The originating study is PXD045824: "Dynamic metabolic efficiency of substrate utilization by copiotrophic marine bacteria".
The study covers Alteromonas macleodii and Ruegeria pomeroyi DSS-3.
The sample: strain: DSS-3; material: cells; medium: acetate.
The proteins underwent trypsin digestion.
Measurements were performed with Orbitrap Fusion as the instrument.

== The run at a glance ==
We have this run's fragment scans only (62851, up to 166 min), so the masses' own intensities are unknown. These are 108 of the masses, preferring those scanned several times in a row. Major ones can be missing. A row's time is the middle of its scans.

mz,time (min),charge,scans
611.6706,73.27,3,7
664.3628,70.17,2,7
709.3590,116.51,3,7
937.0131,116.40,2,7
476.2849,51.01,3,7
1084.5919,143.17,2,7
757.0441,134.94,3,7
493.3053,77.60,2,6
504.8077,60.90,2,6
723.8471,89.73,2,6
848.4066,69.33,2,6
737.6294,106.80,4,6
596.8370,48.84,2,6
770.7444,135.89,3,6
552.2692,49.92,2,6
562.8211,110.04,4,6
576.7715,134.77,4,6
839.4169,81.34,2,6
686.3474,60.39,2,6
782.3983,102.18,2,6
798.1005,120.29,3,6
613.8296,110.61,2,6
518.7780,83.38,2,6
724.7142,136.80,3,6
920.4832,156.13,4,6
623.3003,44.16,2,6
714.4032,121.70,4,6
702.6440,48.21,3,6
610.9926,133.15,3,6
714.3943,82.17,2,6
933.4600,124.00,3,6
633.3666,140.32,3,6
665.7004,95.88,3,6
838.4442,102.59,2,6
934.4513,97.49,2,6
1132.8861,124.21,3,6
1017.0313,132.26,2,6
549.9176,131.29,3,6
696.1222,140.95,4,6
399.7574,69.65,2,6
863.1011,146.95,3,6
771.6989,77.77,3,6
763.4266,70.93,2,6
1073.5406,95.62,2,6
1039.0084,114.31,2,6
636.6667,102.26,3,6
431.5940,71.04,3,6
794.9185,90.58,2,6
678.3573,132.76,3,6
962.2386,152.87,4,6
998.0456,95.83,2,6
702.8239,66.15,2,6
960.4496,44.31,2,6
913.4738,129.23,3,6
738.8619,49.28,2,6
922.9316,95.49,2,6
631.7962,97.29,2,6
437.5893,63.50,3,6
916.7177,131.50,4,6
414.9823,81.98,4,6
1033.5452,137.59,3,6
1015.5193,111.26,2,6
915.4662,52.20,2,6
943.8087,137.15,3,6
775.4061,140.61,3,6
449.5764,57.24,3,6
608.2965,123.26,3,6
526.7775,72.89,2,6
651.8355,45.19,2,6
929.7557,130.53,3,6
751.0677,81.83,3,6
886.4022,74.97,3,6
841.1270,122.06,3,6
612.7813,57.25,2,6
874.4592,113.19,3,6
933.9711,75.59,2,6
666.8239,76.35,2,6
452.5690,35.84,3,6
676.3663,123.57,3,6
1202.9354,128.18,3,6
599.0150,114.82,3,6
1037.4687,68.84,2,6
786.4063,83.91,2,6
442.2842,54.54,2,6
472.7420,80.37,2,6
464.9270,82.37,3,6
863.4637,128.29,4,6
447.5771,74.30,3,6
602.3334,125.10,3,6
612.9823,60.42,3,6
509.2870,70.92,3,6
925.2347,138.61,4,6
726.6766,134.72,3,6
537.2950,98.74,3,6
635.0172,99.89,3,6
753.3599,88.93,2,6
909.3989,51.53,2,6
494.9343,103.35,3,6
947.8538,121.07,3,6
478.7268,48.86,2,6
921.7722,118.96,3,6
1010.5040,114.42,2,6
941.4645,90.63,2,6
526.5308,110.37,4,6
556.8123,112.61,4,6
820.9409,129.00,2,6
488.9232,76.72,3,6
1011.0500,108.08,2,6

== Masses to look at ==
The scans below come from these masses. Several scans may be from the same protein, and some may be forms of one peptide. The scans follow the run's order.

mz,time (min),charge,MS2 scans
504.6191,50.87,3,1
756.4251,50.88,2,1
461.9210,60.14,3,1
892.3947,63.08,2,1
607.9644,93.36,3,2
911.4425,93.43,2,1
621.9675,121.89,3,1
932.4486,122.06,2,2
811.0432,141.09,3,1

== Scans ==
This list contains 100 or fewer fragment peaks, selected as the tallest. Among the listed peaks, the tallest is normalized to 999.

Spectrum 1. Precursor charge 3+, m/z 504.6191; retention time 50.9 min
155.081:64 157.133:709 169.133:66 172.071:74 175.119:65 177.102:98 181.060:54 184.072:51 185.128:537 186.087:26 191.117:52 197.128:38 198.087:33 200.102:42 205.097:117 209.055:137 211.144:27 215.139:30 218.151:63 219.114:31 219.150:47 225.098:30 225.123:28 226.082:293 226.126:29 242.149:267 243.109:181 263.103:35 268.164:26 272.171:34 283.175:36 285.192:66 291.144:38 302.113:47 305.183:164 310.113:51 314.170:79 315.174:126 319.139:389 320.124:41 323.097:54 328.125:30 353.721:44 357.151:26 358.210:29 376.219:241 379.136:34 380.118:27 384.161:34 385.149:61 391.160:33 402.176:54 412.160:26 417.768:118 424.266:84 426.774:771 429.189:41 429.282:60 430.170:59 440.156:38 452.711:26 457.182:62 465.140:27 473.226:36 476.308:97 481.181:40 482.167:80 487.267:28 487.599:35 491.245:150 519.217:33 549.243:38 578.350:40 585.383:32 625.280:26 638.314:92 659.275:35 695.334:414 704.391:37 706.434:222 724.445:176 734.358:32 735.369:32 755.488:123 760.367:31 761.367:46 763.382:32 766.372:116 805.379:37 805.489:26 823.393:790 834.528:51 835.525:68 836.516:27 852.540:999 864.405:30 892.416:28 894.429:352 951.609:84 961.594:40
Shortlist:
- NQNGFVPGIRPGKK: almost certain
Protein: Protein translocase subunit SecY (secY, Q5LW37)
Ion assignments:
* 225.098 = b2-18
* 226.082 = b2-17
* 243.109 = b2
* 268.164 = int(PGI)
* 283.175 = int(PGK)
* 319.139 = int(NGF)
* 357.151 = b3
* 424.266 = int(PGIR)
* 426.774 = y8(2+)
* 429.282 = y4
* 476.308 = y9(2+)
* 578.350 = y11(2+)
* 585.383 = y5
* 755.488 = y7
* 852.540 = y8
* 951.609 = y9
Apparently also in the isolation window: LAGAGFDASAK/2 at m/z 504.26, with b2 185.128, y2 218.151, b3 242.149, y3 305.183, y4 376.219, y5 491.245, y6 638.314, y7 695.334, y8 766.372, y9 823.393, y10 894.429

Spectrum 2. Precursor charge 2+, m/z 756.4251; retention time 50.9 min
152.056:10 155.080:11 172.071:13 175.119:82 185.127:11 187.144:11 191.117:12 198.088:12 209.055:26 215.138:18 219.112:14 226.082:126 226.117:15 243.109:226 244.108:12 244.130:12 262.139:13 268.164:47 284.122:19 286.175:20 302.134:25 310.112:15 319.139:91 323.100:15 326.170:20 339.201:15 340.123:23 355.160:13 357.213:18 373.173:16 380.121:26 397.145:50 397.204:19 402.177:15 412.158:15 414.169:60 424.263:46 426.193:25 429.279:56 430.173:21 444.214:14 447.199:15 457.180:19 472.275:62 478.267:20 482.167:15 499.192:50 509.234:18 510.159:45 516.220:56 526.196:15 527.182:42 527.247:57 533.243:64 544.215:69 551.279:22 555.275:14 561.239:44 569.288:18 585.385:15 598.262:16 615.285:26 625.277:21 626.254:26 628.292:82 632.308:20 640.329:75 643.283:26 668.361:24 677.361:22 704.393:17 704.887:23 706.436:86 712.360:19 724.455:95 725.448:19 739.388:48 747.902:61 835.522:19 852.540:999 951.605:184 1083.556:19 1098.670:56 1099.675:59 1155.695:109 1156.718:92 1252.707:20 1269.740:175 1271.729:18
Same neutral mass as scan 1, at another charge and at about the same time. Shared peaks include that scan's b2, y4, y5, y8 and y9.
Shortlist:
- NQNGFVPGIRPGKK: almost certain
Protein: Protein translocase subunit SecY (secY, Q5LW37)
Ion assignments:
* 155.080 = int(PG)
* 172.071 = int(NG)
* 226.082 = b2-17
* 243.109 = b2
* 268.164 = int(PGI)
* 319.139 = int(NGF)
* 340.123 = b3-17
* 397.145 = b4-17
* 414.169 = b4
* 424.263 = int(PGIR)
* 429.279 = y4
* 447.199 = int(QNGF)
* 533.243 = a5
* 544.215 = b5-17
* 561.239 = b5
* 585.385 = y5
* 643.283 = b6-17
* 747.902 = precursor-17(2+)
* 835.522 = y8-17
* 852.540 = y8
* 951.605 = y9
* 1083.556 = b10
* 1098.670 = y10
* 1099.675 = y10 iso1
* 1155.695 = y11
* 1252.707 = y12-17
* 1269.740 = y12

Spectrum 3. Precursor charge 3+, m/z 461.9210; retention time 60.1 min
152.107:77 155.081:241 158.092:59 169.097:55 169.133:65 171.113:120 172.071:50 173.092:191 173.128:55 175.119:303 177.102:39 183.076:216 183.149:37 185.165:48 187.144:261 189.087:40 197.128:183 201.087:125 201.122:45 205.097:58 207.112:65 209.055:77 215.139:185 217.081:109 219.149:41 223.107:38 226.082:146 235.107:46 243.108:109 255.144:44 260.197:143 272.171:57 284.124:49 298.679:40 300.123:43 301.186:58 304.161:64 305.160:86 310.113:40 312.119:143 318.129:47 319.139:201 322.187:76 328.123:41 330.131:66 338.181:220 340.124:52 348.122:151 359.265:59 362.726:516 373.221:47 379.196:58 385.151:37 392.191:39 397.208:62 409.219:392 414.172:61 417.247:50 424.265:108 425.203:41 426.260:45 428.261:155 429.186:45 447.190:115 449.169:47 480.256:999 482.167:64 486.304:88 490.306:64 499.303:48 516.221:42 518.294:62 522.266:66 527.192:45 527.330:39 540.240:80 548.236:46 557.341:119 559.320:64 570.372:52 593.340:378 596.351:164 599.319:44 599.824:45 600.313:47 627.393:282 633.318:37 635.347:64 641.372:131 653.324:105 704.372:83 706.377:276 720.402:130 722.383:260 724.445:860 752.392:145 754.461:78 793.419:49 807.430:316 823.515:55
Compared with scan 1, the neutral mass is about 128.09 Da lighter. Recurring here: scan 1's b2. Shifted by that mass, divided by the ion's charge: scan 1's y4 to 301.186 (y3 here), y7 to 627.393 (y6 here), y8 to 724.445 (y7 here), y8(2+) to 362.726 (y7(2+) here), y9 to 823.515 (y8 here).
Shortlist:
- NQNGFVPGIRPGK: almost certain
Protein: Protein translocase subunit SecY (secY, Q5LW37)
Ion assignments:
* 226.082 = b2-17
* 243.108 = b2
* 301.186 = y3
* 340.124 = b3-17
* 362.726 = y7(2+)
* 414.172 = b4
* 570.372 = y5
* 627.393 = y6
* 724.445 = y7
* 823.515 = y8
Apparently also in the isolation window: EAEIASFR/2 at m/z 461.73, with y1 175.119, b2 201.087, y2 322.187, b3 330.131, y3 409.219, y4 480.256, y5 593.340, y6 722.383, y7 793.419

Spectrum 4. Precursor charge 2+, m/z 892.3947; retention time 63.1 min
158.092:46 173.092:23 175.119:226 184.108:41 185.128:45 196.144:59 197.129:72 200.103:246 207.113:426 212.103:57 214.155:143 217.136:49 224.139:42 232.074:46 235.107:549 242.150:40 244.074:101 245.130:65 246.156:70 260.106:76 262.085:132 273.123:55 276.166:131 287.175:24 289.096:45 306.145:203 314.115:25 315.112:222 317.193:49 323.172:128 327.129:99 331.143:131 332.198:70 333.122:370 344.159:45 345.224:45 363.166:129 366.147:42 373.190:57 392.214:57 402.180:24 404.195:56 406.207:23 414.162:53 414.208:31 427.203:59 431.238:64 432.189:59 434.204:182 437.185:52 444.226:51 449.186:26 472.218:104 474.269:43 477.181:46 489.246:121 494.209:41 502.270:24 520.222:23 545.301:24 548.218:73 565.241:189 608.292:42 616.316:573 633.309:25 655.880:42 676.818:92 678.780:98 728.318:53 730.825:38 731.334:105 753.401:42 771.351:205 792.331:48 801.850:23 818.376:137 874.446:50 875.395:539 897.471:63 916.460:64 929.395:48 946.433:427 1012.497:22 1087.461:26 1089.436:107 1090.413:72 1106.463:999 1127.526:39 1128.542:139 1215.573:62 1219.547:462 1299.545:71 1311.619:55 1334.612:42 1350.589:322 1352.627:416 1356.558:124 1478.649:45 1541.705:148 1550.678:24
Shortlist:
- AYAQMIC(+57.02)AGSDGQNAAR: almost certain
Protein: NADPH-dependent FMN reductase-like domain-containing protein (SPO0221, Q5LX19)
Ion assignments:
* 158.092 = y1-17
* 175.119 = y1
* 200.103 = int(AQ)
* 207.113 = a2
* 217.136 = int(MI-28)
* 232.074 = int(C(+57.02)A)
* 235.107 = b2
* 245.130 = int(MI)
* 246.156 = y2
* 260.106 = int(QM)
* 289.096 = int(C(+57.02)AG)
* 306.145 = b3
* 317.193 = y3
* 331.143 = int(AQM)
* 363.166 = int(YAQ)
* 373.190 = int(QMI)
* 402.180 = int(IC(+57.02)AG)
* 406.207 = a4
* 414.208 = y4-17
* 431.238 = y4
* 434.204 = b4
* 444.226 = int(AQMI)
* 494.209 = int(YAQM)
* 548.218 = b5-17
* 565.241 = b5
* 616.316 = y6
* 730.825 = y14-18(2+)
* 818.376 = y8
* 875.395 = y9
* 946.433 = y10
* 1089.436 = y11-17
* 1106.463 = y11
* 1219.547 = y12
* 1350.589 = y13
* 1478.649 = y14
Apparently also in the isolation window: C(+57.02)TAVPQDDGTYAISGTK/2 at m/z 892.41, with b2 262.085, b3 333.122, y4 392.214, b4 432.189, y9 897.471, y10 1012.497, y11 1127.526, y13 1352.627

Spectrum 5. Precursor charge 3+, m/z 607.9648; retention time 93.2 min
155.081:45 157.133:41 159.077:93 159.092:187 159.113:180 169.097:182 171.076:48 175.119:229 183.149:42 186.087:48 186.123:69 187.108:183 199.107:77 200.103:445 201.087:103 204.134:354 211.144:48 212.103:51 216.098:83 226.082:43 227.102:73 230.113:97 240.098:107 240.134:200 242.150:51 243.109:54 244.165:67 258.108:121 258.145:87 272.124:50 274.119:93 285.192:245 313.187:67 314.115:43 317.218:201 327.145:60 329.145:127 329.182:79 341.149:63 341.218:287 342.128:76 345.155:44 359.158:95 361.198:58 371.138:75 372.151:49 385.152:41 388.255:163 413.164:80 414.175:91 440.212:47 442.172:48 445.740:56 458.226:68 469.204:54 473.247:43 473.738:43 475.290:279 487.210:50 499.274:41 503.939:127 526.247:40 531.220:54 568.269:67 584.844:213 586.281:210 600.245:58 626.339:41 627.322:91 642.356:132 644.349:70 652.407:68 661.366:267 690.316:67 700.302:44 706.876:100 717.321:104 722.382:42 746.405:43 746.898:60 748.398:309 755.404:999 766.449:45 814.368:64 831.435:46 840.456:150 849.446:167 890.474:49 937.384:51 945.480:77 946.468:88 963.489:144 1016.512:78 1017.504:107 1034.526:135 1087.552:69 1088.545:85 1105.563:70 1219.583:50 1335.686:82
Shortlist:
- VSAAEQMAANTSWSALGK: almost certain
Protein: Protein translocase subunit SecY (secY, Q5LW37)
Ion assignments:
* 159.077 = int(SA)
* 159.092 = Imm-W
* 159.113 = y3(2+)
* 169.097 = b2-18
* 186.087 = int(AN)
* 186.123 = y2-18
* 187.108 = b2
* 201.087 = int(AE)
* 204.134 = y2
* 212.103 = int(SAA-18)
* 216.098 = int(NT)
* 230.113 = int(SAA)
* 240.098 = int(EQ-18)
* 240.134 = b3-18
* 242.150 = int(ALG)
* 258.108 = int(EQ)
* 258.145 = b3
* 272.124 = int(AAE)
* 274.119 = int(SW)
* 317.218 = y3
* 327.145 = int(WSA-18)
* 329.145 = int(AEQ)
* 329.182 = b4
* 345.155 = int(WSA)
* 359.158 = int(SAAE)
* 388.255 = y4
* 440.212 = b5-18
* 458.226 = b5
* 473.247 = y9-18(2+)
* 473.738 = y9-17(2+)
* 475.290 = y5
* 568.269 = b6-18
* 586.281 = b6
* 661.366 = y6
* 700.302 = b7-17
* 717.321 = b7
* 748.398 = y7
* 831.435 = y8-18
* 849.446 = y8
* 945.480 = y9-18
* 946.468 = y9-17
* 963.489 = y9
* 1016.512 = y10-18
* 1017.504 = y10-17
* 1034.526 = y10
* 1087.552 = y11-18
* 1088.545 = y11-17
* 1105.563 = y11
* 1219.583 = y12-17

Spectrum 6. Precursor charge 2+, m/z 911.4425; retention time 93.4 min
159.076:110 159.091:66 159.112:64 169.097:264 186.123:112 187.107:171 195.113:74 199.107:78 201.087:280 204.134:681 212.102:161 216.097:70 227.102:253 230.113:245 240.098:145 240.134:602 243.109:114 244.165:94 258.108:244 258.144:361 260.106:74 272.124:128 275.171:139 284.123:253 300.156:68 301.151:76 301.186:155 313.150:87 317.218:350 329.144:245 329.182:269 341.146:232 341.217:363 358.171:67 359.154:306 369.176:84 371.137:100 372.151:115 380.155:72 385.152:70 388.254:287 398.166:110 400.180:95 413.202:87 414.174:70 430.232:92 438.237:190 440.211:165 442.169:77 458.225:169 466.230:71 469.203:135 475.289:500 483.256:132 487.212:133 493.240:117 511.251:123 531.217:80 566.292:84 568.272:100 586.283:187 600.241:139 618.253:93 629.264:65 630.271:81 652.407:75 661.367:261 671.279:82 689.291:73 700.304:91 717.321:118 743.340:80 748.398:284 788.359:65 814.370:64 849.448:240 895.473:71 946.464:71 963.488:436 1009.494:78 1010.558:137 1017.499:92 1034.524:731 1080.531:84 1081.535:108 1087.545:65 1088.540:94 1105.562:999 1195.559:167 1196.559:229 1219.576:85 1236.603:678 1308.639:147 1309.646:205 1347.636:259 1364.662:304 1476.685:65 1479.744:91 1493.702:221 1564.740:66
The same neutral mass as scan 5, in a different charge state and at about the same time. Shared peaks include that scan's y4, y5, y6, y7, y8, y9, y10 and y11.
Shortlist:
- VSAAEQMAANTSWSALGK: almost certain
Protein: Protein translocase subunit SecY (secY, Q5LW37)
Ion assignments:
* 159.076 = int(SA)
* 159.091 = Imm-W
* 159.112 = a2
* 169.097 = b2-18
* 186.123 = y2-18
* 187.107 = b2
* 201.087 = int(AE)
* 204.134 = y2
* 216.097 = int(NT)
* 230.113 = int(SAA)
* 240.098 = int(EQ-18)
* 240.134 = b3-18
* 258.108 = int(EQ)
* 258.144 = b3
* 260.106 = int(QM)
* 272.124 = int(AAE)
* 301.186 = a4
* 317.218 = y3
* 329.144 = int(AEQ)
* 329.182 = b4
* 358.171 = int(AANT)
* 359.154 = int(SAAE)
* 388.254 = y4
* 400.180 = int(AAEQ)
* 430.232 = a5
* 440.211 = b5-18
* 458.225 = b5
* 475.289 = y5
* 568.272 = b6-18
* 586.283 = b6
* 661.367 = y6
* 717.321 = b7
* 748.398 = y7
* 788.359 = b8
* 849.448 = y8
* 946.464 = y9-17
* 963.488 = y9
* 1017.499 = y10-17
* 1034.524 = y10
* 1087.545 = y11-18
* 1088.540 = y11-17
* 1105.562 = y11
* 1219.576 = y12-17
* 1236.603 = y12
* 1347.636 = y13-17
* 1364.662 = y13
* 1476.685 = y14-17
* 1493.702 = y14
* 1564.740 = y15
Apparently also in the isolation window: GGPEGLLDADTNLQYAGK/2 at m/z 909.95, with b3 212.102, y3 275.171, b4 341.146, b5 398.166, y4 438.237, b6 511.251, y5 566.292, y9 1009.494, y10 1080.531, y11 1195.559, y12 1308.639

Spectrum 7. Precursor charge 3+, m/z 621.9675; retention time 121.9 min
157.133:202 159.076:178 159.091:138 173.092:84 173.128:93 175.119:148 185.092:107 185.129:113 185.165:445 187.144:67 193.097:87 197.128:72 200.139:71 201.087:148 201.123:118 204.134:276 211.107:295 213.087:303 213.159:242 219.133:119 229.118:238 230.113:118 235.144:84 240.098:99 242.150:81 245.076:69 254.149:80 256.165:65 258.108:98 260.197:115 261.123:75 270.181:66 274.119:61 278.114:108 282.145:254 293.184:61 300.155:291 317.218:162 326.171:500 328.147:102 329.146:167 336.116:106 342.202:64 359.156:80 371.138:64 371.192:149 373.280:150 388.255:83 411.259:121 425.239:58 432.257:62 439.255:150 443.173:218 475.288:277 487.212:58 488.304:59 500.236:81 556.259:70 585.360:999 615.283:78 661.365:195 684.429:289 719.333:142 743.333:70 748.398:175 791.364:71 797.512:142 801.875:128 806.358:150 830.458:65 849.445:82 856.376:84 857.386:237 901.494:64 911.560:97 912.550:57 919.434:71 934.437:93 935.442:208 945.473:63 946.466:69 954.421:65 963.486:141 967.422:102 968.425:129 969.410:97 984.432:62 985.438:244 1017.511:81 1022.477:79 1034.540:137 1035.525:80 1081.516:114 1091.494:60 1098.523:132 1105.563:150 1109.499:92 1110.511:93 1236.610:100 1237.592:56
Relative to scan 5, this peptide measures about 42.01 Da heavier. Shared peaks include scan 5's y3, y4, y5, y6, y7, y8, y9 and y11. Shifted by that mass: scan 5's b2 to 229.118, b3 to 300.155, b4 to 371.192, b5 to 500.236.
Shortlist:
- (+42.01)-VSAAEQMAANTSWSALGK: almost certain
Protein: Protein translocase subunit SecY (secY, Q5LW37)
Ion assignments:
* 159.091 = Imm-W
* 201.123 = a2
* 204.134 = y2
* 211.107 = b2-18
* 229.118 = b2
* 230.113 = int(SAA)
* 242.150 = int(ALG)
* 274.119 = int(MAA)
* 282.145 = b3-18
* 300.155 = b3
* 317.218 = y3
* 329.146 = int(AEQ)
* 359.156 = int(SAAE)
* 371.192 = b4
* 388.255 = y4
* 475.288 = y5
* 500.236 = b5
* 661.365 = y6
* 748.398 = y7
* 849.445 = y8
* 945.473 = y9-18
* 946.466 = y9-17
* 963.486 = y9
* 1105.563 = y11
* 1236.610 = y12
Apparently also in the isolation window: LVGYDENYNLVPDLLK/3 at m/z 622.33, with b2 213.159, y2 260.197, b3 270.181, y3 373.280, y4 488.304, y5 585.360, y6 684.429, y7 797.512, y8 911.560, b8 954.421

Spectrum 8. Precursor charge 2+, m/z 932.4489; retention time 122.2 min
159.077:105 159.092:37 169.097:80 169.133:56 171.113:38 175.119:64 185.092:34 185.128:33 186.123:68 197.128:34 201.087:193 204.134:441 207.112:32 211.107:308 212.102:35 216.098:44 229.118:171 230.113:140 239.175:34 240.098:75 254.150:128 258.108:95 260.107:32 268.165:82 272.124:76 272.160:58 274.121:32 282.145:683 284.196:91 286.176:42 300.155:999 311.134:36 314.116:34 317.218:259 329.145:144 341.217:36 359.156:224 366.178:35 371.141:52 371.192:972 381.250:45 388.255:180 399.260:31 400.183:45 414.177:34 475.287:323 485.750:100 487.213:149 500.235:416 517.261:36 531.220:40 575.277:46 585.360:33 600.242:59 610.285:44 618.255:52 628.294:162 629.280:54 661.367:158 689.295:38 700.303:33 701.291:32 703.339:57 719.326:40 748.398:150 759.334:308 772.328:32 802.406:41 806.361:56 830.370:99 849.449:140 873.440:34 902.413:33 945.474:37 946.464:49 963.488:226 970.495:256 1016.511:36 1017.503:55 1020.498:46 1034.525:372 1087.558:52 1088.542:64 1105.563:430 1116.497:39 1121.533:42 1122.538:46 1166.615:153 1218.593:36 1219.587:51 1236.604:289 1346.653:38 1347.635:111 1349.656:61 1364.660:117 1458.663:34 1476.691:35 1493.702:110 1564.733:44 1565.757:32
The same neutral mass as scan 7, at another charge and at about the same time. The peaks in common include scan 7's y4, y5, y6, y7, y8, y9, y11 and y12.
Shortlist:
- (+42.01)-VSAAEQMAANTSWSALGK: almost certain
Protein: Protein translocase subunit SecY (secY, Q5LW37)
Ion assignments:
* 159.077 = int(SA)
* 159.092 = Imm-W
* 185.128 = int(AL)
* 186.123 = y2-18
* 201.087 = int(AE)
* 204.134 = y2
* 211.107 = b2-18
* 212.102 = int(SAA-18)
* 216.098 = int(NT)
* 229.118 = b2
* 230.113 = int(SAA)
* 240.098 = int(EQ-18)
* 258.108 = int(EQ)
* 260.107 = int(QM)
* 272.124 = int(AAE)
* 272.160 = a3
* 274.121 = int(SW)
* 282.145 = b3-18
* 300.155 = b3
* 311.134 = int(AEQ-18)
* 317.218 = y3
* 329.145 = int(AEQ)
* 359.156 = int(SAAE)
* 371.192 = b4
* 388.255 = y4
* 400.183 = int(AAEQ)
* 475.287 = y5
* 500.235 = b5
* 610.285 = b6-18
* 628.294 = b6
* 661.367 = y6
* 748.398 = y7
* 759.334 = b7
* 830.370 = b8
* 849.449 = y8
* 945.474 = y9-18
* 946.464 = y9-17
* 963.488 = y9
* 1016.511 = y10-18
* 1017.503 = y10-17
* 1034.525 = y10
* 1087.558 = y11-18
* 1088.542 = y11-17
* 1105.563 = y11
* 1116.497 = b11
* 1218.593 = y12-18
* 1219.587 = y12-17
* 1236.604 = y12
* 1346.653 = y13-18
* 1347.635 = y13-17
* 1364.660 = y13
* 1493.702 = y14
* 1564.733 = y15
Apparently also in the isolation window: IGLIGLTPEDTHELASPGPNISFSDPVPAVQGEVDR/4 at m/z 932.72, with b2 171.113, y1 175.119, b3 284.196, y5 575.277, y6 703.339, y7 802.406, y8 873.440, y9 970.495, y11 1166.615

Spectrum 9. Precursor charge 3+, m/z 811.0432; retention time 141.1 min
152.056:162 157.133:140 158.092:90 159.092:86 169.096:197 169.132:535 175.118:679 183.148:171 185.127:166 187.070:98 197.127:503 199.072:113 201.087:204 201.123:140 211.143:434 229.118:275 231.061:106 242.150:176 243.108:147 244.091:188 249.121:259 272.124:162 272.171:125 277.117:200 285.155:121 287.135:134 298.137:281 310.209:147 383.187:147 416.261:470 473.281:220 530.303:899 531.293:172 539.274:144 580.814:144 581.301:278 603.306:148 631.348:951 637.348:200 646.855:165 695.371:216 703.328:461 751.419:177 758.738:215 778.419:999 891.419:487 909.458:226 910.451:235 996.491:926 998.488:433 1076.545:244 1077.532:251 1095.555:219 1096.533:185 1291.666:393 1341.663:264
Shortlist:
- EFMEQAGQGIGGMVSMFTGGALGR: highly likely
Protein: Protein translocase subunit SecY (secY, Q5LW37)
Ion assignments:
* 157.133 = int(AL-28)
* 158.092 = y1-17
* 175.118 = y1
* 185.127 = int(AL)
* 242.150 = int(GAL)
* 243.108 = int(GQG)
* 249.121 = a2
* 277.117 = b2
* 285.155 = int(GIGG)
* 287.135 = int(TGGA)
* 416.261 = y4
* 473.281 = y5
* 530.303 = y6
* 539.274 = y11-18(2+)
* 631.348 = y7
* 778.419 = y8
* 909.458 = y9
* 996.491 = y10
* 1095.555 = y11

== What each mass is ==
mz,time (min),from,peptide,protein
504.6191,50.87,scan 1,NQNGFVPGIRPGKK,secY
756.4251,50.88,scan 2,NQNGFVPGIRPGKK,secY
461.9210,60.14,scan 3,NQNGFVPGIRPGK,secY
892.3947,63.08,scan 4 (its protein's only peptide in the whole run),AYAQMIC(+57.02)AGSDGQNAAR,NADPH-dependent FMN reductase-like domain-containing protein (Q5LX19) (rests on one peptide)
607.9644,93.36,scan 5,VSAAEQMAANTSWSALGK,secY
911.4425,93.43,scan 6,VSAAEQMAANTSWSALGK,secY
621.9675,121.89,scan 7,(+42.01)-VSAAEQMAANTSWSALGK,secY
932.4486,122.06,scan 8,(+42.01)-VSAAEQMAANTSWSALGK,secY
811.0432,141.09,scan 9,EFMEQAGQGIGGMVSMFTGGALGR,secY

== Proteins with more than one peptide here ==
- Scans 1, 2, 3, 5, 6, 7, 8 and 9: 4 peptides of Protein translocase subunit SecY (secY, Q5LW37). These scans cover residues 2-19, 55-78 and 349-362 of its 455 residues.